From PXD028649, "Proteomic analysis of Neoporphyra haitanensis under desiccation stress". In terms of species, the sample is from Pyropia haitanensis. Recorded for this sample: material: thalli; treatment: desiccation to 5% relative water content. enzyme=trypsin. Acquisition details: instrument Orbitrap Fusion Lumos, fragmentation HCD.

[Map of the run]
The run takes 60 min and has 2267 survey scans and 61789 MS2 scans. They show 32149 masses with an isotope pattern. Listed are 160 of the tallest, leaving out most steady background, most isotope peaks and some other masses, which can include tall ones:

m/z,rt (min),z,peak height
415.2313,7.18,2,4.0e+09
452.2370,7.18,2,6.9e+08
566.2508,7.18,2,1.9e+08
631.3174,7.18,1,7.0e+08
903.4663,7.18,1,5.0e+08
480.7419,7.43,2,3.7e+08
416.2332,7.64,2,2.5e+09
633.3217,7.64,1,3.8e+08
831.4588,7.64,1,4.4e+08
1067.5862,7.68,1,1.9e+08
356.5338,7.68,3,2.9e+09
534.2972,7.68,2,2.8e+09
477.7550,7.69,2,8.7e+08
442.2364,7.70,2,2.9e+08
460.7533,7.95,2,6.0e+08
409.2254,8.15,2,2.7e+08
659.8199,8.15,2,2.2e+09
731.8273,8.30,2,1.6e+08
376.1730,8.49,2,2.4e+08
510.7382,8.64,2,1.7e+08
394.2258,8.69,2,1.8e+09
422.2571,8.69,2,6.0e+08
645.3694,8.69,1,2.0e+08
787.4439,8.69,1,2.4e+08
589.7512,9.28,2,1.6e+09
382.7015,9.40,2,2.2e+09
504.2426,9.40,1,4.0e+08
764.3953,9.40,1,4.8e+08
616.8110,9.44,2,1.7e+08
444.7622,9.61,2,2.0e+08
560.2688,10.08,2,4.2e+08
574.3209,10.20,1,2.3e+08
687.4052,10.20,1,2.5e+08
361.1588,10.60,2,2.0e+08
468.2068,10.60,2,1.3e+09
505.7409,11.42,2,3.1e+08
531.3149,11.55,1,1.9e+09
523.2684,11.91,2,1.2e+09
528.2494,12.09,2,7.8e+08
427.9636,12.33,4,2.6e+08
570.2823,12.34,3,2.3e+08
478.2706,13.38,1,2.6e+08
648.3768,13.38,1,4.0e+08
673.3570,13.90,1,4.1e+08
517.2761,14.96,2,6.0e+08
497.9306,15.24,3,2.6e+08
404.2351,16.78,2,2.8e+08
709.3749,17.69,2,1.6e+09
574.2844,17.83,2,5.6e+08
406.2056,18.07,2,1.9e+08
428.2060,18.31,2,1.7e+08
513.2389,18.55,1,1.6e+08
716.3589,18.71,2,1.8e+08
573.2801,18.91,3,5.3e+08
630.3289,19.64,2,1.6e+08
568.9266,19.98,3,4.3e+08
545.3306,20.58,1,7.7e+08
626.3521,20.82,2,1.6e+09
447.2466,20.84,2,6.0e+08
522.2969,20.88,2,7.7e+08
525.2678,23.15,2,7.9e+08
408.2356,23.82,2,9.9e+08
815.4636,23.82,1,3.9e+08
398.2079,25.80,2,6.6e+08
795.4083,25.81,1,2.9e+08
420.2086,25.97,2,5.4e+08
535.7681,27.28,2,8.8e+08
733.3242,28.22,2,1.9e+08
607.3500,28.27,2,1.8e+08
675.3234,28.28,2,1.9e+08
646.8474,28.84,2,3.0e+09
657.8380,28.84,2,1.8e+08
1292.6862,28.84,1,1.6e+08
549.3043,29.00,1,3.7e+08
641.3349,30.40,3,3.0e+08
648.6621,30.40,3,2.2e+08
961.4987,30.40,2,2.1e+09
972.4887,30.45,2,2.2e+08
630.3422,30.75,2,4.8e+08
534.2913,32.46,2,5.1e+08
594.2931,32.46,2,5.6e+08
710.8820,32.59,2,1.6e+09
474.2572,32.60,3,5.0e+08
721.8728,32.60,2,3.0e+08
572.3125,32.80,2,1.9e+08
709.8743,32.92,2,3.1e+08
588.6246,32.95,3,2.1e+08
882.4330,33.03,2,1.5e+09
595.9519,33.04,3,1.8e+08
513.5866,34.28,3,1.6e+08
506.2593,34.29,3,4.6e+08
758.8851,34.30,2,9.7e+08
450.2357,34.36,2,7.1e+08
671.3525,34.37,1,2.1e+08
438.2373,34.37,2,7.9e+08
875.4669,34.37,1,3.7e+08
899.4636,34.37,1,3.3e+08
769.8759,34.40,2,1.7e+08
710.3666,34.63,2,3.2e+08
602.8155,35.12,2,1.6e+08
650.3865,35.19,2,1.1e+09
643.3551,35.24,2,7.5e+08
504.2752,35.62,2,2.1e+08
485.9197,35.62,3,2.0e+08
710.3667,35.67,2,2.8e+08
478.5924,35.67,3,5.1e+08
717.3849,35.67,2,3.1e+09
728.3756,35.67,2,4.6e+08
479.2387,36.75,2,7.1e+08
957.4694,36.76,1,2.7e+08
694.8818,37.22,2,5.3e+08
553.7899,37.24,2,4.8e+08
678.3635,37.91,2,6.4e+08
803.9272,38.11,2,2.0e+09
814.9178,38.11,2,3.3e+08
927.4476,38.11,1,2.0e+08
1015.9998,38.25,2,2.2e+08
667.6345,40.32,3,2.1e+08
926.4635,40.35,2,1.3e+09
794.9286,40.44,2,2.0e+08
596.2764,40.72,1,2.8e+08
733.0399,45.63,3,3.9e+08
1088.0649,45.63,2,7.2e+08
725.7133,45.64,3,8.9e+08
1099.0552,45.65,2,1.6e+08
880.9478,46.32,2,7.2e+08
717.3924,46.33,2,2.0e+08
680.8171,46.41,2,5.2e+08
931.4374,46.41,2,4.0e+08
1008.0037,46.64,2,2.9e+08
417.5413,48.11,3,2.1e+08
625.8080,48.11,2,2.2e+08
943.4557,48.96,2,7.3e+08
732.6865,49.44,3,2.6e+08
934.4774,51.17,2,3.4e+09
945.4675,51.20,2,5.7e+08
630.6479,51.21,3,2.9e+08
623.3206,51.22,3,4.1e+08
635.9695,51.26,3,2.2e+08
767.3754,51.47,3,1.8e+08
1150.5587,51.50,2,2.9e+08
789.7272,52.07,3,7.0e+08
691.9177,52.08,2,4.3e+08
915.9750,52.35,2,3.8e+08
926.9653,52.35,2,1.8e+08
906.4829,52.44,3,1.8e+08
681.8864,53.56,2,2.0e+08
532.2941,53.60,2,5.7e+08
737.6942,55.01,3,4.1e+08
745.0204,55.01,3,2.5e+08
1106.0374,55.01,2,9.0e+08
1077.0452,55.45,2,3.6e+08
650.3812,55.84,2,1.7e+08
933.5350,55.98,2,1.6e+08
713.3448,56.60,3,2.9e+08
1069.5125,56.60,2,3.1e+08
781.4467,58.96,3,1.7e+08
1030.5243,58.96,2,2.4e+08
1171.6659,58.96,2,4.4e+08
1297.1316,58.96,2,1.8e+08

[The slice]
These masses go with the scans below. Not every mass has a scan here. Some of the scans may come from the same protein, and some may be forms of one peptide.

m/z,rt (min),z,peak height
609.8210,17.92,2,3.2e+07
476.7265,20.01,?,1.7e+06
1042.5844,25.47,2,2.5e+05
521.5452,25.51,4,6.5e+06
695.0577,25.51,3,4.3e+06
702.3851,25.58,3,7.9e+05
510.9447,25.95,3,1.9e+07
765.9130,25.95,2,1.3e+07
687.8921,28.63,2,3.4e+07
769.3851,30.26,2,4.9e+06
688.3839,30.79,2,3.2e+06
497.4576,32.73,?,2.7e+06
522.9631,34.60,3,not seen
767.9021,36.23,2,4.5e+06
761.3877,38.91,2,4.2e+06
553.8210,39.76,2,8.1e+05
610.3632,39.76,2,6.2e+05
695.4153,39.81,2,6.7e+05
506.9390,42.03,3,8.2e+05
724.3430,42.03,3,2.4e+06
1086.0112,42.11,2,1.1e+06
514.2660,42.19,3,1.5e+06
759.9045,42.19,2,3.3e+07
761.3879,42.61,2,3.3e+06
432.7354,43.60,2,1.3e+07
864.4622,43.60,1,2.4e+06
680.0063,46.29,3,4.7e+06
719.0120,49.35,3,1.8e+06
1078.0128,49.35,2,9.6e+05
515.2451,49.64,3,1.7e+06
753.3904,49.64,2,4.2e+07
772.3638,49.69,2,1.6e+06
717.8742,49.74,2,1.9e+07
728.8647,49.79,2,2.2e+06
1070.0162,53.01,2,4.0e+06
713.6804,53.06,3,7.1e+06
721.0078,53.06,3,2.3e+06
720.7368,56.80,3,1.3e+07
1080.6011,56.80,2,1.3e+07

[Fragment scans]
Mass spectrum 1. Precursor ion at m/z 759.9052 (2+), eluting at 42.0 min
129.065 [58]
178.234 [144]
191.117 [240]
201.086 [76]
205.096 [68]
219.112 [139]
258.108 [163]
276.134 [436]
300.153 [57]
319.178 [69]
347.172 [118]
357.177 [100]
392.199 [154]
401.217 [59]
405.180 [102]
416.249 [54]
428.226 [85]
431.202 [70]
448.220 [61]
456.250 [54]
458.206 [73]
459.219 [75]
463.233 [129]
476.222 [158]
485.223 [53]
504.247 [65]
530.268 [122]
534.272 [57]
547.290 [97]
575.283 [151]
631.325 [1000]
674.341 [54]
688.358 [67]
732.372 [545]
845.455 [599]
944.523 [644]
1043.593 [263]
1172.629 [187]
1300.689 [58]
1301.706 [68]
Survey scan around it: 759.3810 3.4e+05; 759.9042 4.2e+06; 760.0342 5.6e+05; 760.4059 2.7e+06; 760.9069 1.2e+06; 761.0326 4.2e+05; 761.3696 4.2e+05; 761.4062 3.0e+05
Interpreted peaks:
  129.065 GA internal
  191.117 a2
  201.086 AE internal
  205.096 FG internal
  219.112 b2
  258.108 GAE internal
  276.134 b3
  300.153 AEV internal
  319.178 a4
  347.172 b4
  357.177 GAEV internal
  392.199 y4
  405.180 FGAE internal
  458.206 b5-H2O
  463.233 y5
  534.272 y6
  547.290 a6
  575.283 b6
  631.325 y7
  732.372 y8
  845.455 y9
  944.523 y10
  1043.593 y11
  1172.629 y12
  1300.689 y14
Top hit: AFGAEVVLTPAAGGMK - 99%

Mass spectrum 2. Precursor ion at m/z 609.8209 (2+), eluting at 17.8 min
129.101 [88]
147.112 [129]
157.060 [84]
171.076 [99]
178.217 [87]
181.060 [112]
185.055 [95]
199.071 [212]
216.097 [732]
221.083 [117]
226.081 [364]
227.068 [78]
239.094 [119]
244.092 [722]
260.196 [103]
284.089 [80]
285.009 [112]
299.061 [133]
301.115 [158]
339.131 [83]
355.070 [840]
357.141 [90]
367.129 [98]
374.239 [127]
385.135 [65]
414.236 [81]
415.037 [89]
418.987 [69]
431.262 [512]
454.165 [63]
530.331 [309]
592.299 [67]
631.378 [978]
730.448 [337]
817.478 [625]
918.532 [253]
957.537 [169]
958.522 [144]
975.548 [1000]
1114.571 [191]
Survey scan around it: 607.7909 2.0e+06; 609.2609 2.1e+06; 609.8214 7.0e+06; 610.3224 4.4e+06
Interpreted peaks:
  129.101 y1-H2O
  147.112 y1
  216.097 a2
  226.081 b2-H2O
  227.068 b2-NH3
  244.092 b2
  260.196 y2
  284.089 b3-NH3
  301.115 b3
  374.239 y3
  385.135 b4-NH3
  414.236 y4-NH3
  431.262 y4
  530.331 y5
  631.378 y6
  730.448 y7
  817.478 y8
  918.532 y9
  957.537 y10-H2O
  958.522 y10-NH3
  975.548 y10
Top hit: NEGTSVTVGNLK - 99%

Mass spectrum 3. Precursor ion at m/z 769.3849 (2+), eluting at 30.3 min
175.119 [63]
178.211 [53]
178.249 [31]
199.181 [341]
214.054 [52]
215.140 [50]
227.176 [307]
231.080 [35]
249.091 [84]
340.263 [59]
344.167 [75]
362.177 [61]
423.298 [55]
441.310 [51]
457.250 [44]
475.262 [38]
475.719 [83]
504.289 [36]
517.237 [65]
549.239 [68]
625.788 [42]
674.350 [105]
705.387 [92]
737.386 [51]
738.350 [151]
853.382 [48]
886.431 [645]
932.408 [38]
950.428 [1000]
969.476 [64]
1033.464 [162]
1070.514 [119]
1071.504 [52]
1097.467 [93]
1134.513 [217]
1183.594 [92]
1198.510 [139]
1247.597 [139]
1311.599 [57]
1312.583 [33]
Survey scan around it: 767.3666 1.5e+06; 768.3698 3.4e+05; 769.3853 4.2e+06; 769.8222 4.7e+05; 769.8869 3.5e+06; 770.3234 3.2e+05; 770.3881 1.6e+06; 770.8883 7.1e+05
Interpreted peaks:
  175.119 y1
  199.181 a2
  215.140 LT internal
  227.176 b2
  231.080 TM[Oxidation]-H2O internal
  249.091 TM[Oxidation] internal
  340.263 b3
  344.167 LTM[Oxidation]-H2O internal
  362.177 LTM[Oxidation] internal
  423.298 b4-H2O
  441.310 b4
  475.262 ILTM[Oxidation] internal
  475.719 y8++
  504.289 y4
  517.237 y9-CH4SO++
  549.239 y9++
  674.350 y6-CH4SO
  737.386 precursor-CH4SO++
  738.350 y6
  853.382 y7
  886.431 y8-CH4SO
  932.408 y8-H2O
  950.428 y8
  1033.464 y9-CH4SO
  1097.467 y9
  1134.513 y10-CH4SO
  1198.510 y10
  1247.597 y11-CH4SO
  1311.599 y11
Top hit: LILTM[Oxidation]PDSM[Oxidation]SIER - 99%

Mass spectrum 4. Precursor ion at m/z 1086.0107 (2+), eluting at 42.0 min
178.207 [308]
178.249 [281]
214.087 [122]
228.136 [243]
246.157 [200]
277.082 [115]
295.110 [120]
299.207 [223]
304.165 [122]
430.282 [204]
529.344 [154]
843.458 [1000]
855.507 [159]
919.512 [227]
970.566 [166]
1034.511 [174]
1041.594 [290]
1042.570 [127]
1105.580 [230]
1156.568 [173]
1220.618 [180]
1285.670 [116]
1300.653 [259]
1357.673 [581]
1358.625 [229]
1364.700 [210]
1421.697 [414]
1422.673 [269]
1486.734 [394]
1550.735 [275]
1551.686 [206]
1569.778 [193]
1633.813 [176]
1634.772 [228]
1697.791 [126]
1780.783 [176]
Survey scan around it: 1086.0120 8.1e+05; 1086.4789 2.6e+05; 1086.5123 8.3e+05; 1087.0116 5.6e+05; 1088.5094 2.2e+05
Interpreted peaks:
  228.136 b3
  246.157 y2
  430.282 y4
  529.344 y5
  919.512 y9
  1034.511 y10
  1105.580 y11
  1220.618 y12
  1421.697 y15
  1486.734 y16-CH4SO
  1550.735 y16
  1697.791 y17
Top hit: AVGVFM[Oxidation]EGGSDADTAAM[Oxidation]VALAR - 90%

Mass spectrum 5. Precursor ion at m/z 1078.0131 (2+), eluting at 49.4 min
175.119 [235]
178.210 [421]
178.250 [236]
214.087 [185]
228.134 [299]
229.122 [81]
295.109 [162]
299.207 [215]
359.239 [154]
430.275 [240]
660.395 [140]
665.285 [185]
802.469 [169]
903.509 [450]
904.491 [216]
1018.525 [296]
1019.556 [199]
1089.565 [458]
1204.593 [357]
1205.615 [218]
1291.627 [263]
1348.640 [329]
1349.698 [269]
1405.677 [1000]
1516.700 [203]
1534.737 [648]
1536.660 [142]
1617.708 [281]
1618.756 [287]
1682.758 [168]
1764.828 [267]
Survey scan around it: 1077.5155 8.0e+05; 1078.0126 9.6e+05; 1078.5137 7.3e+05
Against scan 4, the neutral mass is about 16.00 Da lighter. Shared peaks include scan 4's b3 and y4. Shifted by that mass: that scan's y9 to 903.509, y10 to 1018.525, y11 to 1089.565, y15 to 1405.677, y16 to 1534.737.
Interpreted peaks:
  175.119 y1
  228.134 b3
  295.109 FM[Oxidation] internal
  359.239 y3
  430.275 y4
  660.395 y6
  802.469 y8
  903.509 y9
  1018.525 y10
  1089.565 y11
  1204.593 y12
  1291.627 y13
  1348.640 y14
  1405.677 y15
  1516.700 y16-H2O
  1534.737 y16
  1764.828 y18-CH4SO
Top hit: AVGVFM[Oxidation]EGGSDADTAAMVALAR - 99%

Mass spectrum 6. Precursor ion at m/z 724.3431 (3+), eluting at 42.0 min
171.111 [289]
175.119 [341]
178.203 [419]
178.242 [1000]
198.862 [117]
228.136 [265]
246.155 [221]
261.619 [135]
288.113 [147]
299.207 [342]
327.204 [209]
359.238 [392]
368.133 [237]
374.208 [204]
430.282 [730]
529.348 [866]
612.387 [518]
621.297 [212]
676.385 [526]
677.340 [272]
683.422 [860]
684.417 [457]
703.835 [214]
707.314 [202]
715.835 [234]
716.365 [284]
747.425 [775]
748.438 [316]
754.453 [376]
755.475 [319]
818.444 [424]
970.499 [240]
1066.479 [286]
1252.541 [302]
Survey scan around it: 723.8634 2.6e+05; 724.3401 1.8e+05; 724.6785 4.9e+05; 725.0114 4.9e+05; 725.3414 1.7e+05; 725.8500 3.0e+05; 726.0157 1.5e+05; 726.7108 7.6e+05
Same neutral mass as scan 4, at another charge and at about the same time. Shared peaks include that scan's b3, y2, y4 and y5.
Interpreted peaks:
  171.111 b2
  175.119 y1
  228.136 b3
  246.155 y2
  299.207 a4
  327.204 b4
  359.238 y3
  374.208 y7++
  430.282 y4
  529.348 y5
  612.387 y6-CH4SO
  621.297 b6
  676.385 y6
  683.422 y7-CH4SO
  747.425 y7
  754.453 y8-CH4SO
  818.444 y8
Top hit: AVGVFM[Oxidation]EGGSDADTAAM[Oxidation]VALAR - 99%

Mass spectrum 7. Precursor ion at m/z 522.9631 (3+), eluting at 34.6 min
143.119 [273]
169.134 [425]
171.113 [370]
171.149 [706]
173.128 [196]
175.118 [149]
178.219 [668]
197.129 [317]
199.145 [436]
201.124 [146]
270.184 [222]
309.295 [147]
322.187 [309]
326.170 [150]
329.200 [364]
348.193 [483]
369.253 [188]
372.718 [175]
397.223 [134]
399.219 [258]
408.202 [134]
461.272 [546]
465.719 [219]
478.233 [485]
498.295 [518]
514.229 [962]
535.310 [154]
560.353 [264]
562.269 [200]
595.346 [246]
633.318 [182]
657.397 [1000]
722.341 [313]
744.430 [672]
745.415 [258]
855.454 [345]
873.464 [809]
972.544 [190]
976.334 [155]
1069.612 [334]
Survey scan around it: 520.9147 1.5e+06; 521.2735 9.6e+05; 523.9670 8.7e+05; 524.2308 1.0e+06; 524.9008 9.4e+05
Interpreted peaks:
  143.119 VA-CO internal
  169.134 PV-CO internal
  171.113 VA internal
  171.149 a2
  173.128 LS-CO internal
  197.129 PV internal
  199.145 b2
  201.124 LS internal
  270.184 b3
  329.200 y7++
  348.193 y4
  369.253 b4
  372.718 y8++
  461.272 y5
  498.295 b5
  535.310 y11++
  560.353 y6
  595.346 b6
  657.397 y7
  744.430 y8
  855.454 y9-H2O
  873.464 y9
  972.544 y10
  1069.612 y11
Top hit: VVAVEPVESPVLSGGK - 99%

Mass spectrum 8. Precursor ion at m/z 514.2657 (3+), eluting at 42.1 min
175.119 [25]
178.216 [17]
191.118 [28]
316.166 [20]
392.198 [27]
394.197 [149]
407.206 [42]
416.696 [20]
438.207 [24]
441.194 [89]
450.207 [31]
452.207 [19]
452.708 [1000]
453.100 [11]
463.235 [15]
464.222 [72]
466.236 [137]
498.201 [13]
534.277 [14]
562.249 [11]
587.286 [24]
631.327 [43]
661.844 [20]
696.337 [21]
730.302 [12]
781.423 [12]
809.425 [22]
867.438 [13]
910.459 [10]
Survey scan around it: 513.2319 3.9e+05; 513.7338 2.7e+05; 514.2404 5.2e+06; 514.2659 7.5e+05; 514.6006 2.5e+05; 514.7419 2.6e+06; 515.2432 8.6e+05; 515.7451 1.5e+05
Interpreted peaks:
  191.118 a2
  316.166 y7++
  392.198 y4
  463.235 y5
  498.201 b5
  534.277 y6
  631.327 y7
  661.844 y14++
  696.337 b7
  781.423 a8
  809.425 b8
Top hit: AFGAEVVLTPAAGGMK with a sodium ion in place of a proton (+21.982 Da) (unlocalised) - 40%

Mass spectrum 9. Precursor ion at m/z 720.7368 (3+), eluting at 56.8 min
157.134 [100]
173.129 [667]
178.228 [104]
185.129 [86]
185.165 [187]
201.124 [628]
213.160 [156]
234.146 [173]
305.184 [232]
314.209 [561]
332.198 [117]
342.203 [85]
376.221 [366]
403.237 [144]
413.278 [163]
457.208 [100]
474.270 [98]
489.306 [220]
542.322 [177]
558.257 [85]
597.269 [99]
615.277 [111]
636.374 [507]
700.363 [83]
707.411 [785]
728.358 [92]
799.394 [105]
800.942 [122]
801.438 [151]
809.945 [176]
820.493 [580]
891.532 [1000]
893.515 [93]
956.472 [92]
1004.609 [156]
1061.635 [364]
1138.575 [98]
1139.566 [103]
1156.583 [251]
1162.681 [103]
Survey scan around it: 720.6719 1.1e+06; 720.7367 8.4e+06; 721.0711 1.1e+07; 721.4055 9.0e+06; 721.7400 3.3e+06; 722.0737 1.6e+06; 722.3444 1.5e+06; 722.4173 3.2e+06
Interpreted peaks:
  157.134 IA-CO internal
  173.129 a2
  185.129 IA internal
  185.165 VL-CO internal
  201.124 b2
  213.160 VL internal
  234.146 y2
  305.184 y3
  314.209 b3
  332.198 LAF internal
  342.203 LVE internal
  376.221 y4
  403.237 ALAF internal
  413.278 b4
  457.208 PTSGN internal
  489.306 y5
  542.322 b5
  558.257 PTSGNT internal
  636.374 y6
  707.411 y7
  800.942 y17-H2O++
  801.438 y17-NH3++
  809.945 y17++
  820.493 y8
  891.532 y9
  1004.609 y10
  1061.635 y11
  1138.575 b12-H2O
  1139.566 b12-NH3
  1156.583 b12
  1162.681 y12
Top hit: TVLVEPTSGNTGIALAFIAASK - 99%

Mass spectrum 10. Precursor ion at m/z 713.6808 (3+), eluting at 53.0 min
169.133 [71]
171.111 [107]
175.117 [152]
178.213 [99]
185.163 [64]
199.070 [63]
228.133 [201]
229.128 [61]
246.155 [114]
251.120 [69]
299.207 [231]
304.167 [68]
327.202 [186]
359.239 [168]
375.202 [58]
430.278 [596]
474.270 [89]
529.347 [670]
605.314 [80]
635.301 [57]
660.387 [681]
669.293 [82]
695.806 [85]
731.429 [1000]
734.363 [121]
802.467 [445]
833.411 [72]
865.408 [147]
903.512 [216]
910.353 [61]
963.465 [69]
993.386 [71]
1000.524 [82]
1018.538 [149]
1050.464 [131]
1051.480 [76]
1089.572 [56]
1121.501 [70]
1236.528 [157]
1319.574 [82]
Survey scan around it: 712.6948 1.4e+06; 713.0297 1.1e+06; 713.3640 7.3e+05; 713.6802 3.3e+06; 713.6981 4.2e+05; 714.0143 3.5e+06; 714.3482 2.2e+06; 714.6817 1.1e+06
Compared with scan 5, the neutral mass is about 15.99 Da lighter. The peaks in common include scan 5's y1, y3, y4, y6, y8, y9, y10 and y11.
Interpreted peaks:
  171.111 b2
  175.117 y1
  228.133 b3
  229.128 y2-NH3
  246.155 y2
  299.207 a4
  304.167 GVF internal
  327.202 b4
  359.239 y3
  430.278 y4
  474.270 b5
  529.347 y5
  605.314 b6
  660.387 y6
  731.429 y7
  734.363 b7
  802.467 y8
  903.512 y9
  1000.524 y10-H2O
  1018.538 y10
  1050.464 b11
  1089.572 y11
  1121.501 b12
  1236.528 b13
  1319.574 b14-H2O
Top hit: AVGVFMEGGSDADTAAMVALAR - 99%

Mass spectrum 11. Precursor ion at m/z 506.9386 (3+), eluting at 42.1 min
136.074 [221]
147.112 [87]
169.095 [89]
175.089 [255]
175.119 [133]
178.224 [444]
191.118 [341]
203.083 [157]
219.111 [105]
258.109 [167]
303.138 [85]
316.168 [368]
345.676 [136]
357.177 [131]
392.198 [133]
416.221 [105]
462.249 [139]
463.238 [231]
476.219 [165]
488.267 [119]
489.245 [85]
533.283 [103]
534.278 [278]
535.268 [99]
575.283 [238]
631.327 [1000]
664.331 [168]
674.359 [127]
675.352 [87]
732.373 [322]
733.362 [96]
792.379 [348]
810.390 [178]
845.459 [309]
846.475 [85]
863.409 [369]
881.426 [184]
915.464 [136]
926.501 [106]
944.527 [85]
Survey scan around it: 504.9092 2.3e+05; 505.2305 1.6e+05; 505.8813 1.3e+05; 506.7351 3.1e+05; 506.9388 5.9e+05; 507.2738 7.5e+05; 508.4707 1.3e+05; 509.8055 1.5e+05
Same neutral mass as scan 1, at another charge and at about the same time. Shared peaks include that scan's b6, y4, y5, y6, y7, y8, y9 and y10.
Interpreted peaks:
  147.112 y1
  191.118 a2
  219.111 b2
  258.109 GAE internal
  316.168 y7++
  357.177 GAEV internal
  392.198 y4
  463.238 y5
  476.219 b5
  534.278 y6
  575.283 b6
  631.327 y7
  674.359 b7
  732.373 y8
  845.459 y9
  926.501 y10-H2O
  944.527 y10
Top hit: AFGAEVVLTPAAGGMK - 99%

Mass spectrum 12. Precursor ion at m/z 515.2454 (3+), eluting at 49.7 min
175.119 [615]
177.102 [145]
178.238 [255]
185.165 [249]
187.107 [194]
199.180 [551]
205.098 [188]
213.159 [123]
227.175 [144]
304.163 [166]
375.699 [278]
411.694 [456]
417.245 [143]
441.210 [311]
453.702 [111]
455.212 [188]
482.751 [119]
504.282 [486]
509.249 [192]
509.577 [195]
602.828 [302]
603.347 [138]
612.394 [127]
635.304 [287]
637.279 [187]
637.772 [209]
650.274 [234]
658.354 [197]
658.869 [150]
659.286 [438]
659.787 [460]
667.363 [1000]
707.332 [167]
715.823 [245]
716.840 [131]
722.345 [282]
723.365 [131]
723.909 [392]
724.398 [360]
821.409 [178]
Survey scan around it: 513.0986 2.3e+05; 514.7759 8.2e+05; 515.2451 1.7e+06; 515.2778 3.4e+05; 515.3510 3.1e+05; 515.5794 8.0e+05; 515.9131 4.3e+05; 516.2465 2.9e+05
Relative to scan 3, this peptide measures about 5.96 Da heavier. The peaks in common include that scan's b2, y1 and y4.
Interpreted peaks:
  175.119 y1
  199.180 a2
  227.175 b2
  304.163 y2
  417.245 y3
  504.282 y4
  509.249 precursor-H2O+++
  509.577 precursor-NH3+++
  650.274 y11-H2O++
  659.286 y11++
  659.787 y11++ iso1
  715.823 y12++
  722.345 y6
Top hit: LILTMPDSMSIER plus a calcium ion in place of two protons (+37.947 Da), site not determined - 90%

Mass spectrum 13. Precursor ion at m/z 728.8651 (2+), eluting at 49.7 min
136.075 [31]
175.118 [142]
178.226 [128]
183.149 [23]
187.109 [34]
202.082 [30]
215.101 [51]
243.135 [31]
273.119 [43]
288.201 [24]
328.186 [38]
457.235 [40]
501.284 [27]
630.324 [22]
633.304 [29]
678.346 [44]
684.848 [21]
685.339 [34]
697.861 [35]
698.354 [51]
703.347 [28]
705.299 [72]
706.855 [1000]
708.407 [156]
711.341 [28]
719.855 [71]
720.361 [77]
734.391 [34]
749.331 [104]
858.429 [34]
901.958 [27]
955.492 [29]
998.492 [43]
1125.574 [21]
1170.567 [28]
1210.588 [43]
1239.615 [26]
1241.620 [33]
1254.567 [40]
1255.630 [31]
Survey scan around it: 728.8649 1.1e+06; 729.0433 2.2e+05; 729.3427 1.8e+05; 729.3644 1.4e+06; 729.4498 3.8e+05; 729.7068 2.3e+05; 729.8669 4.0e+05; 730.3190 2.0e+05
Interpreted peaks:
  136.075 Y immonium
  175.118 y1
  288.201 y2
  678.346 y12++
  708.407 y6
  719.855 precursor-H2O++
  720.361 precursor-NH3++
  749.331 b7
  998.492 y9-NH3
Top hit: TPGWGLDGVYTLR with a sodium ion in place of a proton (+21.982 Da); the site is not settled - 40%

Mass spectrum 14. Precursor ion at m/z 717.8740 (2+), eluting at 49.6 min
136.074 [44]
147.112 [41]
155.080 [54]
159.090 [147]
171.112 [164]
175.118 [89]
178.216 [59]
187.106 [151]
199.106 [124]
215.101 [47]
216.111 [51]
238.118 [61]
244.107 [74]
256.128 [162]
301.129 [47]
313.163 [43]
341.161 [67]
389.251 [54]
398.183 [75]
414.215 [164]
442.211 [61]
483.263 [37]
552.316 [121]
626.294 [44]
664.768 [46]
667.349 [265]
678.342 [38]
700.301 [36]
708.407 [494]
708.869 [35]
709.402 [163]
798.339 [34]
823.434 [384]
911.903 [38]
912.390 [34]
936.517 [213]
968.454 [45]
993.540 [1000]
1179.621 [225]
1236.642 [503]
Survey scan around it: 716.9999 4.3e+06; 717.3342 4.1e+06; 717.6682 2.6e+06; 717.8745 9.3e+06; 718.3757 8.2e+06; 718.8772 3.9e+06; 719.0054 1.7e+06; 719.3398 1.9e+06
Interpreted peaks:
  136.074 Y immonium
  155.080 PG internal
  159.090 W immonium
  171.112 a2
  175.118 y1
  199.106 b2
  238.118 b3-H2O
  244.107 GW internal
  256.128 b3
  301.129 GWG internal
  341.161 PGW internal
  389.251 y3
  398.183 PGWG internal
  414.215 a4
  442.211 b4
  552.316 y4
  626.294 PGWGLD internal
  667.349 y12++
  708.407 y6
  708.869 precursor-H2O++
  823.434 y7
  936.517 y8
  993.540 y9
  1179.621 y10
  1236.642 y11
Top hit: TPGWGLDGVYTLR - 99%

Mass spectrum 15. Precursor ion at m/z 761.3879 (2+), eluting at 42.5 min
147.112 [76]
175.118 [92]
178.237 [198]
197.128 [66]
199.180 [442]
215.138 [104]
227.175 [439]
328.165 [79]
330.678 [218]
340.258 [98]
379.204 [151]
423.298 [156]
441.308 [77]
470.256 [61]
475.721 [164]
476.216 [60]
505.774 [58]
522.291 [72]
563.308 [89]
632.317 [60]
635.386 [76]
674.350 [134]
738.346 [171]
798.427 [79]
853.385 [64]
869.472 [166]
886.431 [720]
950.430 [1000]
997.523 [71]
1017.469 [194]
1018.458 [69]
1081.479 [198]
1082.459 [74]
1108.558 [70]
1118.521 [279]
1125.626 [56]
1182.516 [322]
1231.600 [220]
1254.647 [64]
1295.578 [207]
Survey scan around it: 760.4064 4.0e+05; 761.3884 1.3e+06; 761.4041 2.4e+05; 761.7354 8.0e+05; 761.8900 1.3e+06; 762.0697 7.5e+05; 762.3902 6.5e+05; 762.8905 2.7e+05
Against scan 3, this peptide measures about 15.99 Da lighter. The peaks in common include scan 3's b2, b3, b4, y1, y6, y7, y8 and y8++. Shifted by that mass: scan 3's y9 to 1081.479, y10 to 1182.516, y11 to 1295.578.
Interpreted peaks:
  175.118 y1
  197.128 LT-H2O internal
  199.180 a2
  215.138 LT internal
  227.175 b2
  340.258 b3
  423.298 b4-H2O
  441.308 b4
  475.721 y8++
  674.350 y6-CH4SO
  738.346 y6
  853.385 y7
  886.431 y8-CH4SO
  950.430 y8
  1017.469 y9-CH4SO
  1081.479 y9
  1118.521 y10-CH4SO
  1182.516 y10
  1231.600 y11-CH4SO
  1295.578 y11
Top hit: LILTMPDSM[Oxidation]SIER - 99%

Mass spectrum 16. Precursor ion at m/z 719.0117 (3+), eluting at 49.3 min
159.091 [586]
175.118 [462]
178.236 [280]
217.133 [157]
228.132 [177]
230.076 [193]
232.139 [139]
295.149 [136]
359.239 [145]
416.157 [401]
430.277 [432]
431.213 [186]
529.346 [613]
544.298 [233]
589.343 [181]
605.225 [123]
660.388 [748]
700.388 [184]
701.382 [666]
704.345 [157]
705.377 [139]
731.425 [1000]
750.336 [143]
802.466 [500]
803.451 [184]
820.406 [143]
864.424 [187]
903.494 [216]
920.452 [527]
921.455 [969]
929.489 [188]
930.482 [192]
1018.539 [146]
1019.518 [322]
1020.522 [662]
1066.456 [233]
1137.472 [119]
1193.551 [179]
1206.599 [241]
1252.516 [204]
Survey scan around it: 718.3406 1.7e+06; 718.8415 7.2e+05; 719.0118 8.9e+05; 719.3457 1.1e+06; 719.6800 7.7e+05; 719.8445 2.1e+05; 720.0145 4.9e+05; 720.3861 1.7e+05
Same neutral mass as scan 5, at another charge and at about the same time. The peaks in common include that scan's b3, y1, y3, y4, y6, y8, y9 and y10.
Interpreted peaks:
  175.118 y1
  228.132 b3
  359.239 y3
  430.277 y4
  529.346 y5
  660.388 y6
  731.425 y7
  750.336 b7
  802.466 y8
  903.494 y9
  1018.539 y10
  1066.456 b11
  1137.472 b12
  1252.516 b13
Top hit: AVGVFM[Oxidation]EGGSDADTAAMVALAR - 99%

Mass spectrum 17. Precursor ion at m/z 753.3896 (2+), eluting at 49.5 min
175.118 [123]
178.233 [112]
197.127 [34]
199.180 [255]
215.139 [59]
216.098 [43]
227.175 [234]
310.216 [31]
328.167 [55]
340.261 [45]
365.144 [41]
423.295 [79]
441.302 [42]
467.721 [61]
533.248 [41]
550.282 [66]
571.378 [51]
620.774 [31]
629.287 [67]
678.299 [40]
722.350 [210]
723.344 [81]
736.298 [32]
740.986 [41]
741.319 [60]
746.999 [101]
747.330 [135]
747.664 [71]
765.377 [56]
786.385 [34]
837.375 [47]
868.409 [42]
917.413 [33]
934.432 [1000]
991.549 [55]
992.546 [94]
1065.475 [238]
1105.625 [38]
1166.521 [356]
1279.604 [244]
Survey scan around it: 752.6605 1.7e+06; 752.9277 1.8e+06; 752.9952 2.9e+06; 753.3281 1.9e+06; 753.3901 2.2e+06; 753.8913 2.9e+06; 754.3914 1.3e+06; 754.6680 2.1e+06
Relative to scan 15, this peptide measures about 16.00 Da lighter. The peaks in common include that scan's b2, b3, b4 and y1. Moved by the same mass, divided by the ion's charge: that scan's y6 to 722.350, y7 to 837.375, y8 to 934.432, y8++ to 467.721, y9 to 1065.475.
Interpreted peaks:
  175.118 y1
  197.127 LT-H2O internal
  199.180 a2
  215.139 LT internal
  227.175 b2
  340.261 b3
  423.295 b4-H2O
  441.302 b4
  467.721 y8++
  533.248 y9++
  722.350 y6
  837.375 y7
  917.413 y8-NH3
  934.432 y8
  1065.475 y9
  1166.521 y10
  1279.604 y11
Top hit: LILTMPDSMSIER - 99%

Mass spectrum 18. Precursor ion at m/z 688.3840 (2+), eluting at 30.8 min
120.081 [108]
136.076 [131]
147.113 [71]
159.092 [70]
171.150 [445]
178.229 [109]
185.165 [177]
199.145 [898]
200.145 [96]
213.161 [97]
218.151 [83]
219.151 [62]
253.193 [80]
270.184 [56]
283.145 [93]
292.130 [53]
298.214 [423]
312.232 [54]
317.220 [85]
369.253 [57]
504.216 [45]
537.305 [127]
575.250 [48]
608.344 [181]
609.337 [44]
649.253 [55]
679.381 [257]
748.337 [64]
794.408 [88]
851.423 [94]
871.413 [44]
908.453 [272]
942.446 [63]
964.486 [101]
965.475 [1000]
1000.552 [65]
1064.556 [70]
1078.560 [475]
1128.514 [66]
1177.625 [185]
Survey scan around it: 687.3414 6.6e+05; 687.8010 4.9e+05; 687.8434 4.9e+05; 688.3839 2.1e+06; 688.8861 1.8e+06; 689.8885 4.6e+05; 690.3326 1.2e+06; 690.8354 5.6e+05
Interpreted peaks:
  136.076 Y immonium
  147.113 y1
  171.150 a2
  185.165 VL-CO internal
  199.145 b2
  213.161 VL internal
  218.151 y2
  270.184 VLG internal
  292.130 AGY internal
  298.214 b3
  312.232 VVL internal
  317.220 y3
  369.253 VVLG internal
  537.305 y5
  608.344 y6
  679.381 y7
  794.408 y8
  851.423 y9
  908.453 y10
  965.475 y11
  1078.560 y12
  1177.625 y13
Top hit: VVVLGGGN[Deamidated]AAGYVAK - 99%

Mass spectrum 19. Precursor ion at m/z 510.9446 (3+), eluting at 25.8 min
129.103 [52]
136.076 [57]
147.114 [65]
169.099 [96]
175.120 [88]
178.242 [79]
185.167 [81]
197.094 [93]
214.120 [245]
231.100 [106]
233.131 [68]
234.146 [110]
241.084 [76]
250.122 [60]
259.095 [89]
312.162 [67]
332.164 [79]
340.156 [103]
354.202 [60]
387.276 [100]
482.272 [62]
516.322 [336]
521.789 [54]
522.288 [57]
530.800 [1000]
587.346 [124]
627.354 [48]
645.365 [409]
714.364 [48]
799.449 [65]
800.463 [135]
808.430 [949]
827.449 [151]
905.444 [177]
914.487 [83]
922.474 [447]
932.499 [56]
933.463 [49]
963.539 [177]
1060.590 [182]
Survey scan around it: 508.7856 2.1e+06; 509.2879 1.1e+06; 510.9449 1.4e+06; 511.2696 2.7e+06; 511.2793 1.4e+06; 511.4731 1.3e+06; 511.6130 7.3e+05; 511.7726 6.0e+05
Interpreted peaks:
  129.103 y1-H2O
  136.076 Y immonium
  147.114 y1
  231.100 a2
  234.146 y2
  241.084 b2-H2O
  259.095 b2
  340.156 b3-H2O
  482.272 y8++
  521.789 y9-H2O++
  522.288 y9-NH3++
  530.800 y9++
  587.346 y10++
  714.364 PYERPA internal
  800.463 y7
  963.539 y8
  1060.590 y9
Top hit: EEVLPYERPALSK - 99%

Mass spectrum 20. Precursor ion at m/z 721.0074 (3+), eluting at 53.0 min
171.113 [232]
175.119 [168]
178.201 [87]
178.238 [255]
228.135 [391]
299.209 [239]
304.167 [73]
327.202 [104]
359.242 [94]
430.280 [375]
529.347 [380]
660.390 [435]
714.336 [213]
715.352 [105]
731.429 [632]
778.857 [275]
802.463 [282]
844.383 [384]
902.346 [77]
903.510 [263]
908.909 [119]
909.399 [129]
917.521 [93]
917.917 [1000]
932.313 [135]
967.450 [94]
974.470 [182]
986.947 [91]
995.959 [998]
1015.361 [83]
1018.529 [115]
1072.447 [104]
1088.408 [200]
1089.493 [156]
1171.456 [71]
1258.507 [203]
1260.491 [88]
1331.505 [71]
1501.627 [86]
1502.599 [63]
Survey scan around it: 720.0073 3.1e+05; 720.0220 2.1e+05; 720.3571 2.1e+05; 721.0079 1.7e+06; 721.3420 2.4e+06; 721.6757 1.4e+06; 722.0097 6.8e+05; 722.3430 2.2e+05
Relative to scan 10, this peptide measures about 21.98 Da heavier. Shared peaks include that scan's y3, y4, y5, y6, y7, y8, y9 and y10. Shifted by that mass: scan 10's b11 to 1072.447, b13 to 1258.507.
Interpreted peaks:
  171.113 b2
  175.119 y1
  228.135 b3
  299.209 a4
  304.167 GVF internal
  327.202 b4
  359.242 y3
  430.280 y4
  529.347 y5
  660.390 y6
  714.336 y15++
  731.429 y7
  778.857 y16++
  802.463 y8
  844.383 y17++
  903.510 y9
  908.909 y18-H2O++
  909.399 y18-NH3++
  917.917 y18++
  967.450 y19++
  986.947 y20-H2O++
  995.959 y20++
  1018.529 y10
  1072.447 b11
  1258.507 b13
  1501.627 b16
Top hit: AVGVFMEGGSDADTAAMVALAR with a sodium ion in place of a proton (+21.982 Da); the site is not settled - 90%

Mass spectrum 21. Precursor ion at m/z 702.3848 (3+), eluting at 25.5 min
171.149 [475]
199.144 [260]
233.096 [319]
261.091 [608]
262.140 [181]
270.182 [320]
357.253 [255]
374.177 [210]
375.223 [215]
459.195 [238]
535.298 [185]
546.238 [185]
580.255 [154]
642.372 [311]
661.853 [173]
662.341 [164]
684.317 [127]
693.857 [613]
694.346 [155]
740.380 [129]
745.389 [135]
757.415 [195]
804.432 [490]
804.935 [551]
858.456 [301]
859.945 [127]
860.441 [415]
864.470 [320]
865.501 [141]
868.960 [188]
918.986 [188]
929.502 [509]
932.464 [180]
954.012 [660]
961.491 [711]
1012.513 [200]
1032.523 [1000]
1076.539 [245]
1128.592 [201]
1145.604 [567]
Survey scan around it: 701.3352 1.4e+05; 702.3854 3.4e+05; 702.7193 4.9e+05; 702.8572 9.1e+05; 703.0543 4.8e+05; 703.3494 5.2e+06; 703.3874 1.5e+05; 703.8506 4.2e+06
Interpreted peaks:
  171.149 a2
  199.144 b2
  270.182 b3
  535.298 y5
  804.432 y16++
  804.935 y16++ iso1
  859.945 y17-H2O++
  860.441 y17-NH3++
  864.470 y9
  868.960 y17++
  932.464 b9
  954.012 y19++
  1128.592 b11
Top hit: VVAVEPVESPVLSGGKPGPHK and a sodium ion in place of a proton (+21.982 Da), position not fixed by the fragments - 40%

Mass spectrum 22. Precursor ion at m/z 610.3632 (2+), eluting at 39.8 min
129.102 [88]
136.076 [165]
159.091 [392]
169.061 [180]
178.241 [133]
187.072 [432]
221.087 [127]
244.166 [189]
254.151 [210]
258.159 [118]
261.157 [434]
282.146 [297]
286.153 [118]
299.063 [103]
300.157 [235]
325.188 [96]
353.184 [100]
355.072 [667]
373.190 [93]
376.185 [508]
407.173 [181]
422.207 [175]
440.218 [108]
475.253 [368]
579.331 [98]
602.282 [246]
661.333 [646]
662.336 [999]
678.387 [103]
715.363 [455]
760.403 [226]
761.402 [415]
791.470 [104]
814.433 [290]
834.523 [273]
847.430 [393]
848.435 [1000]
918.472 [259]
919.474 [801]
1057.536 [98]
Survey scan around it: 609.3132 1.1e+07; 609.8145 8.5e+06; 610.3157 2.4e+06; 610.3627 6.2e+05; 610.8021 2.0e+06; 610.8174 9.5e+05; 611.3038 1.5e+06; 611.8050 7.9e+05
Interpreted peaks:
  129.102 y1-H2O
  678.387 b7-NH3
  834.523 y7
Top hit: IGNTPLVQLHK - 55%

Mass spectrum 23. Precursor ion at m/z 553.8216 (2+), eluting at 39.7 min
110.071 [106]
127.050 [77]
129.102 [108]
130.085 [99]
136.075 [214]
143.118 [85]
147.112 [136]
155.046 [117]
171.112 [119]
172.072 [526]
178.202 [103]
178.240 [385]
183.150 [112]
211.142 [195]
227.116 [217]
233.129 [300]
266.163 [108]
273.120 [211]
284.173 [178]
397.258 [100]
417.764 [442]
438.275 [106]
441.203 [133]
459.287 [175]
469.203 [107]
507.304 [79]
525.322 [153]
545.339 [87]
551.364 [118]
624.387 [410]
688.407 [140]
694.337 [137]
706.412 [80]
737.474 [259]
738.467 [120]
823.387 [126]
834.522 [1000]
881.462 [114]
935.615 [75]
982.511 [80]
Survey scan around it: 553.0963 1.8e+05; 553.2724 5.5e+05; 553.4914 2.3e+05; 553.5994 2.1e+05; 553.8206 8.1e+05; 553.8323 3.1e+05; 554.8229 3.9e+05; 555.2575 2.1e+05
Interpreted peaks:
  110.071 H immonium
  129.102 y1-H2O
  130.085 y1-NH3
  147.112 y1
  155.046 b2-NH3
  172.072 b2
  266.163 y2-H2O
  273.120 b3
  284.173 y2
  397.258 y3
  417.764 y7++
  438.275 PLVQ internal
  459.287 y8-H2O++
  507.304 y4-H2O
  525.322 y4
  624.387 y5
  737.474 y6
  834.522 y7
Top hit: GNTPLVQLHK - 99%

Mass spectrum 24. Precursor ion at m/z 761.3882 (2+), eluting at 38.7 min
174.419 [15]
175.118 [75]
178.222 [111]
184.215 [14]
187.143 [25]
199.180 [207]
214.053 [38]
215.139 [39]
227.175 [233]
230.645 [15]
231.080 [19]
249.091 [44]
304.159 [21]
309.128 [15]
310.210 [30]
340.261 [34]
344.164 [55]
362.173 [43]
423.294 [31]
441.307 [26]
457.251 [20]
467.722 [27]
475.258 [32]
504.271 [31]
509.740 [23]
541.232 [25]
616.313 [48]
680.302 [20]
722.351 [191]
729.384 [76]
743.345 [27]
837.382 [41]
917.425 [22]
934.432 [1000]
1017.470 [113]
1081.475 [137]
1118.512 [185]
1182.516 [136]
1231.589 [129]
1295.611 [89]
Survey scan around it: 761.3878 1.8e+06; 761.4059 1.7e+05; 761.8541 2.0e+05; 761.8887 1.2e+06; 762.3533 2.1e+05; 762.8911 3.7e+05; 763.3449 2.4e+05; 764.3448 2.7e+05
The same precursor as scan 15, but 4 min earlier. A modification may sit on another residue here, which would move the fragments between the two sites. The peaks in common include scan 15's b2, b3, b4, y1, y9 and y10.
Interpreted peaks:
  175.118 y1
  187.143 LT-CO internal
  199.180 a2
  215.139 LT internal
  227.175 b2
  231.080 TM[Oxidation]-H2O internal
  249.091 TM[Oxidation] internal
  304.159 y2
  340.261 b3
  344.164 LTM[Oxidation]-H2O internal
  362.173 LTM[Oxidation] internal
  423.294 b4-H2O
  441.307 b4
  467.722 y8++
  475.258 ILTM[Oxidation] internal
  504.271 y4
  541.232 y9++
  722.351 y6
  729.384 precursor-CH4SO++
  837.382 y7
  934.432 y8
  1017.470 y9-CH4SO
  1081.475 y9
  1118.512 y10-CH4SO
  1182.516 y10
  1295.611 y11
Top hit: LILTM[Oxidation]PDSMSIER - 99%

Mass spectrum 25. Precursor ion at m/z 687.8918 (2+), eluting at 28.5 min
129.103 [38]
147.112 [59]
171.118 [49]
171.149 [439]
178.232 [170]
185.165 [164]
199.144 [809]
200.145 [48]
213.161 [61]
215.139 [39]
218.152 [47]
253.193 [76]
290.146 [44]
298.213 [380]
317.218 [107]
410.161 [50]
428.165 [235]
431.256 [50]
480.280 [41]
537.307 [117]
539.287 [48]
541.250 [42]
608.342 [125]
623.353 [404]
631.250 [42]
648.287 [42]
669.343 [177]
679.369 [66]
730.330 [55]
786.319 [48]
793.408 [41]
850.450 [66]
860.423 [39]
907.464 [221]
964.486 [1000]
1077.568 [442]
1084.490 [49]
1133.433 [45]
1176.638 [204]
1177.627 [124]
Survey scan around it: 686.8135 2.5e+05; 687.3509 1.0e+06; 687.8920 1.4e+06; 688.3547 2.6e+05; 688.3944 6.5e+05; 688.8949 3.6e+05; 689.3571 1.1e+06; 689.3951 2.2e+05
Compared with scan 18, the neutral mass is about 0.98 Da lighter. Shared peaks include that scan's b2, b3, y1, y2, y3, y5, y6 and y7. Shifted by that mass: that scan's y8 to 793.408, y9 to 850.450, y10 to 907.464, y11 to 964.486, y12 to 1077.568.
Interpreted peaks:
  129.103 y1-H2O
  147.112 y1
  171.149 a2
  185.165 VL-CO internal
  199.144 b2
  213.161 VL internal
  218.152 y2
  298.213 b3
  317.218 y3
  480.280 y4
  537.307 y5
  539.287 y12++
  608.342 y6
  679.369 y7
  793.408 y8
  850.450 y9
  907.464 y10
  964.486 y11
  1077.568 y12
  1176.638 y13
Top hit: VVVLGGGNAAGYVAK - 99%

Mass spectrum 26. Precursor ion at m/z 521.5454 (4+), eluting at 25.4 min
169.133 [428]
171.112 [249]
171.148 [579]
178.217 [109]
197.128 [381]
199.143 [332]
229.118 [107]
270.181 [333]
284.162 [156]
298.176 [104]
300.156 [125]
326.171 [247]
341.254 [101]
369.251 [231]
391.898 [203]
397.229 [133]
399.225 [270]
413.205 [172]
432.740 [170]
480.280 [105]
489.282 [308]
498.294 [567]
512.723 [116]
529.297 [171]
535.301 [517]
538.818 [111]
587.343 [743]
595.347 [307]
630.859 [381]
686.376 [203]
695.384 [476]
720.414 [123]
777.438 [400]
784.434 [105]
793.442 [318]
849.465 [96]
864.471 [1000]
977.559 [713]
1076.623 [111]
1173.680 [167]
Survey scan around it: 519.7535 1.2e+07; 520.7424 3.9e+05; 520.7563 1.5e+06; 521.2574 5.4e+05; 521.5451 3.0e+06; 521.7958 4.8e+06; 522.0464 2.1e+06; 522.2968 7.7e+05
Relative to scan 7, the neutral mass is about 516.29 Da heavier. Recurring here: that scan's b2, b3, b4, b5 and b6. Shifted by that mass, divided by the ion's charge: that scan's y4 to 864.471 (y9 here), y5 to 977.559 (y10 here), y6 to 1076.623 (y11 here), y7 to 1173.680 (y12 here), y7++ to 587.343 (y12++ here).
Interpreted peaks:
  169.133 PV-CO internal
  171.112 VA internal
  171.148 a2
  197.128 PV internal
  199.143 b2
  229.118 VE internal
  270.181 b3
  284.162 SPV internal
  300.156 AVE internal
  326.171 VEP internal
  341.254 a4
  369.251 b4
  391.898 y12+++
  399.225 VAVE internal
  413.205 PVES internal
  432.740 y9++
  480.280 b5-H2O
  489.282 y10++
  498.294 b5
  529.297 y16+++
  535.301 y5
  538.818 y11++
  587.343 y12++
  595.347 b6
  630.859 y13++
  686.376 y14-H2O++
  695.384 y14++
  720.414 y7
  777.438 y8
  784.434 y16-H2O++
  793.442 y16++
  864.471 y9
  977.559 y10
  1076.623 y11
  1173.680 y12
Top hit: VVAVEPVESPVLSGGKPGPHK - 99%

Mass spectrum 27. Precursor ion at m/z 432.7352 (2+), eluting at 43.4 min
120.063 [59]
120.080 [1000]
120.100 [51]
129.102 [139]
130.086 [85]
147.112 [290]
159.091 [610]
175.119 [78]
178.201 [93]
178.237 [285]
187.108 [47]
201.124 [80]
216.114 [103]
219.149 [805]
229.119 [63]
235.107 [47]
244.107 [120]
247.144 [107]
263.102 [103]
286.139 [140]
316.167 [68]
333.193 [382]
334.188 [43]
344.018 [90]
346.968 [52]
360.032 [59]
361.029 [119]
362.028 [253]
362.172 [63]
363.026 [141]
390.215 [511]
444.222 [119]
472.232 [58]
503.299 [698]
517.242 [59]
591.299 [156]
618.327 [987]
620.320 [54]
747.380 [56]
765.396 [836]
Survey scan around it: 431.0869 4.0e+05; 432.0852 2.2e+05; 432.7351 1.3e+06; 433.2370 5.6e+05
Interpreted peaks:
  120.080 F immonium
  129.102 y1-H2O
  130.086 y1-NH3
  147.112 y1
  159.091 W immonium
  201.124 DL-CO internal
  216.114 GW-CO internal
  219.149 a2
  229.119 DL internal
  235.107 FD-CO internal
  244.107 GW internal
  247.144 b2
  263.102 FD internal
  286.139 DLG internal
  316.167 y2-NH3
  333.193 y2
  362.172 b3
  390.215 y3
  503.299 y4
  618.327 y5
  747.380 y6-H2O
  765.396 y6
Top hit: VFDLGWK - 99%

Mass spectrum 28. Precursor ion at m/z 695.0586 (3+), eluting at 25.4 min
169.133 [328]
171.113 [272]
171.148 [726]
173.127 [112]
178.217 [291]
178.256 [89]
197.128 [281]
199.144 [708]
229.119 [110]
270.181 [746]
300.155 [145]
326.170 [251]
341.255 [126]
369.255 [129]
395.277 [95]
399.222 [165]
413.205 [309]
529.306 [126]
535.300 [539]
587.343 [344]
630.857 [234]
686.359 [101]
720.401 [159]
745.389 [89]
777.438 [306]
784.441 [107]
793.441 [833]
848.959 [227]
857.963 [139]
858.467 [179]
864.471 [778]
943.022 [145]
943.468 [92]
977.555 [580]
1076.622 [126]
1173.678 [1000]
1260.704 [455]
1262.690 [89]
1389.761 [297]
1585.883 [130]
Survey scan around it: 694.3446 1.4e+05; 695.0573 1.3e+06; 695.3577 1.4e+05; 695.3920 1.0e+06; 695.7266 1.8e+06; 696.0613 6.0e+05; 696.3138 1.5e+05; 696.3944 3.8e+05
Same neutral mass as scan 26, in a different charge state and at about the same time. Recurring here: scan 26's y8, y9, y10, y11, y12, y12++, y13++ and y16++.
Interpreted peaks:
  169.133 PV-CO internal
  171.113 VA internal
  171.148 a2
  197.128 PV internal
  199.144 b2
  229.119 VE internal
  270.181 b3
  300.155 AVE internal
  326.170 VEP internal
  341.255 a4
  369.255 b4
  399.222 VAVE internal
  413.205 PVES internal
  535.300 y5
  587.343 y12++
  630.857 y13++
  777.438 y8
  784.441 y16-H2O++
  793.441 y16++
  848.959 y17-H2O++
  857.963 y17++
  858.467 y17++ iso1
  864.471 y9
  943.022 y19++
  977.555 y10
  1076.622 y11
  1173.678 y12
  1260.704 y13
  1389.761 y14
  1585.883 y16
Top hit: VVAVEPVESPVLSGGKPGPHK - 99%

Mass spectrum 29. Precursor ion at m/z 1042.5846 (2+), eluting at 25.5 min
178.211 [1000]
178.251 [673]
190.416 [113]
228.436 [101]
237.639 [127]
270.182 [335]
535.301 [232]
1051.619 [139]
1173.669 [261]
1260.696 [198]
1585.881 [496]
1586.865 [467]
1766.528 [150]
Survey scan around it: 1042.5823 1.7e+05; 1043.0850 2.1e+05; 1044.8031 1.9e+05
Interpreted peaks:
  270.182 b3
  535.301 y5
  1173.669 y12
  1260.696 y13
  1585.881 y16
Top hit: VVAVEPVESPVLSGGKPGPHK picked at isotope +1 - 90%

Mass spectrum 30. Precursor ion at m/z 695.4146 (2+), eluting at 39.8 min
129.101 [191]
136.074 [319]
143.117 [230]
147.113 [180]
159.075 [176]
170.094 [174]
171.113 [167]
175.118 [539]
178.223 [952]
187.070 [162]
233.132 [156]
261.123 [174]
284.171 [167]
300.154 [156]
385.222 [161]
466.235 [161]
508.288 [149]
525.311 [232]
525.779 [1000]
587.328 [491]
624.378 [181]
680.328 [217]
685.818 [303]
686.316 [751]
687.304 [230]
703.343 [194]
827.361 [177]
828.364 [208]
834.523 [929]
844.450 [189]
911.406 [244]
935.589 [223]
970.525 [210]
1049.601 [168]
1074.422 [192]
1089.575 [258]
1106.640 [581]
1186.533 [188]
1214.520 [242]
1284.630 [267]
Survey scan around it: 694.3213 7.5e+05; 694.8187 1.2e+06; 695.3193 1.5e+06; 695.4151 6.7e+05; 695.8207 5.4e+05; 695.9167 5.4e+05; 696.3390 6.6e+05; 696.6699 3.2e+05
Compared with scan 23, this peptide measures about 283.19 Da heavier. Recurring here: scan 23's y1, y2, y4, y5 and y7.
Interpreted peaks:
  129.101 y1-H2O
  143.117 a2
  147.113 y1
  171.113 b2
  284.171 y2
  508.288 y4-NH3
  525.311 y4
  624.378 y5
  834.523 y7
  1049.601 y9
  1106.640 b11
Top hit: GLIGNTPLVQLHK - 99%

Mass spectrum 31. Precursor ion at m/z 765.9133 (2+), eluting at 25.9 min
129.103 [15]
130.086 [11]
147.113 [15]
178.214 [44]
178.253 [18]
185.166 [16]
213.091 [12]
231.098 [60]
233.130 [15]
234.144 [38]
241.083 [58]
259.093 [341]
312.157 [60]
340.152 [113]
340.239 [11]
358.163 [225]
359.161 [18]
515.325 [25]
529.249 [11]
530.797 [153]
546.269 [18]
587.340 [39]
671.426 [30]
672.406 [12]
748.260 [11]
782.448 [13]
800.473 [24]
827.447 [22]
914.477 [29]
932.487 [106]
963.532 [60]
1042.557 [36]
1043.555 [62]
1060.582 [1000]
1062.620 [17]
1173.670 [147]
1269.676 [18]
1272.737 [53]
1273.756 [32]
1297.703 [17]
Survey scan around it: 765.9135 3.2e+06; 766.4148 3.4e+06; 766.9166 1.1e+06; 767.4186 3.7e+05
The same neutral mass as scan 19, in a different charge state and at about the same time. Recurring here: that scan's b2, y1, y2, y7, y8, y9, y9++ and y10++.
Interpreted peaks:
  129.103 y1-H2O
  130.086 y1-NH3
  147.113 y1
  231.098 a2
  234.144 y2
  241.083 b2-H2O
  259.093 b2
  340.152 b3-H2O
  358.163 b3
  515.325 y5
  530.797 y9++
  546.269 PYER internal
  587.340 y10++
  671.426 y6
  782.448 y7-H2O
  800.473 y7
  963.532 y8
  1042.557 y9-H2O
  1043.555 y9-NH3
  1060.582 y9
  1173.670 y10
  1272.737 y11
  1297.703 b11
Top hit: EEVLPYERPALSK - 99%

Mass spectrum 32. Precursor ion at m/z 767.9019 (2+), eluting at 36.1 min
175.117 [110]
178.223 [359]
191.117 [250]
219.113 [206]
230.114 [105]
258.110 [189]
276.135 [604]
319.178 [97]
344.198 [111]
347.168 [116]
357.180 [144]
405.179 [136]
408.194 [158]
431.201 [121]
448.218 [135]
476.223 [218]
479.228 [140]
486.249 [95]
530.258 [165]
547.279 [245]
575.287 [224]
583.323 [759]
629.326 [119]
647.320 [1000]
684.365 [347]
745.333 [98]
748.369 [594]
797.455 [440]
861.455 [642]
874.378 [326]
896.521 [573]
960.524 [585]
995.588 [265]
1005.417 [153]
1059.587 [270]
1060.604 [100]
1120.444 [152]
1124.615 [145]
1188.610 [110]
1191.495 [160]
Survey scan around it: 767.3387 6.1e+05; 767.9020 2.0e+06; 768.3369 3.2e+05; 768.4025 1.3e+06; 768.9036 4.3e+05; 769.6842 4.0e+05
Relative to scan 1, the neutral mass is about 15.99 Da heavier. Recurring here: scan 1's b2, b3, b4 and b6. Moved by the same mass: that scan's y4 to 408.194, y5 to 479.228, y7 to 647.320, y8 to 748.369, y9 to 861.455.
Interpreted peaks:
  191.117 a2
  219.113 b2
  258.110 GAE internal
  276.135 b3
  319.178 a4
  347.168 b4
  357.180 GAEV internal
  405.179 FGAE internal
  408.194 y4
  448.218 a5
  476.223 b5
  479.228 y5
  575.287 b6
  583.323 y7-CH4SO
  647.320 y7
  684.365 y8-CH4SO
  748.369 y8
  797.455 y9-CH4SO
  861.455 y9
  896.521 y10-CH4SO
  960.524 y10
  995.588 y11-CH4SO
  1059.587 y11
Top hit: AFGAEVVLTPAAGGM[Oxidation]K - 99%

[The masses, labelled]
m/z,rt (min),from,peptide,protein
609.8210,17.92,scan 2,NEGTSVTVGNLK,Uncharacterized protein (A0ACC3BPG3)
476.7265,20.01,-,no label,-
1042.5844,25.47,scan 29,VVAVEPVESPVLSGGKPGPHK picked at isotope +1,Uncharacterized protein (A0ACC3CA54)
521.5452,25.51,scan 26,VVAVEPVESPVLSGGKPGPHK,Uncharacterized protein (A0ACC3CA54)
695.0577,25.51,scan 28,VVAVEPVESPVLSGGKPGPHK,Uncharacterized protein (A0ACC3CA54)
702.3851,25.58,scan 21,"VVAVEPVESPVLSGGKPGPHK and a sodium ion in place of a proton (+21.982 Da), position not fixed by the fragments (only a guess)","Uncharacterized protein (A0ACC3CA54), if the peptide is right"
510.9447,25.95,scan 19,EEVLPYERPALSK,Uncharacterized protein (A0ACC3BPG3)
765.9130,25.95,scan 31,EEVLPYERPALSK,Uncharacterized protein (A0ACC3BPG3)
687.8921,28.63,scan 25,VVVLGGGNAAGYVAK,Uncharacterized protein (A0ACC3BPG3)
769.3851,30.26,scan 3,LILTM[Oxidation]PDSM[Oxidation]SIER,Uncharacterized protein (A0ACC3CA54)
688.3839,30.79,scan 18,VVVLGGGN[Deamidated]AAGYVAK,Uncharacterized protein (A0ACC3BPG3)
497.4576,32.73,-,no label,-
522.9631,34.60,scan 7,VVAVEPVESPVLSGGK,Uncharacterized protein (A0ACC3CA54)
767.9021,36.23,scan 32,AFGAEVVLTPAAGGM[Oxidation]K,Uncharacterized protein (A0ACC3CA54)
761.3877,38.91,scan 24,LILTM[Oxidation]PDSMSIER,Uncharacterized protein (A0ACC3CA54)
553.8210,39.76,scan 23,GNTPLVQLHK,Uncharacterized protein (A0ACC3CA54)
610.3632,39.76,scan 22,IGNTPLVQLHK (uncertain),"Uncharacterized protein (A0ACC3CA54), if the peptide is right"
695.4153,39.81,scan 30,GLIGNTPLVQLHK,Uncharacterized protein (A0ACC3CA54)
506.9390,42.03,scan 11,AFGAEVVLTPAAGGMK,Uncharacterized protein (A0ACC3CA54)
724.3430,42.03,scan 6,AVGVFM[Oxidation]EGGSDADTAAM[Oxidation]VALAR,Uncharacterized protein (A0ACC3BPG3)
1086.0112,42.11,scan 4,AVGVFM[Oxidation]EGGSDADTAAM[Oxidation]VALAR,Uncharacterized protein (A0ACC3BPG3)
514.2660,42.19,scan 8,AFGAEVVLTPAAGGMK + a sodium ion in place of a proton (+21.982 Da) (site open) (only a guess),"Uncharacterized protein (A0ACC3CA54), if the peptide is right"
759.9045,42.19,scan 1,AFGAEVVLTPAAGGMK,Uncharacterized protein (A0ACC3CA54)
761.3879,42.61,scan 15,LILTMPDSM[Oxidation]SIER,Uncharacterized protein (A0ACC3CA54)
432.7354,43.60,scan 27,VFDLGWK,Uncharacterized protein (A0ACC3BPG3)
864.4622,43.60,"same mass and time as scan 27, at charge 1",VFDLGWK,Uncharacterized protein (A0ACC3BPG3)
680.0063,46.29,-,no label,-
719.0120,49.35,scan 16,AVGVFM[Oxidation]EGGSDADTAAMVALAR,Uncharacterized protein (A0ACC3BPG3)
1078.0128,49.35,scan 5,AVGVFM[Oxidation]EGGSDADTAAMVALAR,Uncharacterized protein (A0ACC3BPG3)
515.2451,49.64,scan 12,"LILTMPDSMSIER plus a calcium ion in place of two protons (+37.947 Da), site not determined",Uncharacterized protein (A0ACC3CA54)
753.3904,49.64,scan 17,LILTMPDSMSIER,Uncharacterized protein (A0ACC3CA54)
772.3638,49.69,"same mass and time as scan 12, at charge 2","LILTMPDSMSIER plus a calcium ion in place of two protons (+37.947 Da), site not determined",Uncharacterized protein (A0ACC3CA54)
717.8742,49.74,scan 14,TPGWGLDGVYTLR,Uncharacterized protein (A0ACC3BPG3)
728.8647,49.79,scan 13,TPGWGLDGVYTLR + a sodium ion in place of a proton (+21.982 Da) (site open) (only a guess),"Uncharacterized protein (A0ACC3BPG3), if the peptide is right"
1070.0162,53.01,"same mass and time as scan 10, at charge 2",AVGVFMEGGSDADTAAMVALAR,Uncharacterized protein (A0ACC3BPG3)
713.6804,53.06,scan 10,AVGVFMEGGSDADTAAMVALAR,Uncharacterized protein (A0ACC3BPG3)
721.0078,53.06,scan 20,"AVGVFMEGGSDADTAAMVALAR and a sodium ion in place of a proton (+21.982 Da), position not fixed by the fragments",Uncharacterized protein (A0ACC3BPG3)
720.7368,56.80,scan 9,TVLVEPTSGNTGIALAFIAASK,Uncharacterized protein (A0ACC3CA54)
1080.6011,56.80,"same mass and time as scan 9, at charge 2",TVLVEPTSGNTGIALAFIAASK,Uncharacterized protein (A0ACC3CA54)

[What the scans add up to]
- Scans 1, 3, 7, 9, 11, 12, 15, 17, 23, 24, 26, 28, 29, 30 and 32: 7 peptides of Uncharacterized protein (I4F81_009630, A0ACC3CA54, Pyropia yezoensis). These scans cover residues 330-342, 389-410, 414-426, 432-447 and 521-541 of its 640 residues. Scans 8, 21 and 22 may belong here too.
- Scans 2, 4, 5, 6, 10, 14, 16, 18, 19, 20, 25, 27 and 31: 6 peptides of Uncharacterized protein (I4F81_001982, A0ACC3BPG3, Pyropia yezoensis). These scans cover residues 60-74, 91-103, 184-196, 401-407, 412-423 and 436-457 of its 481 residues. Scan 13 may belong here too.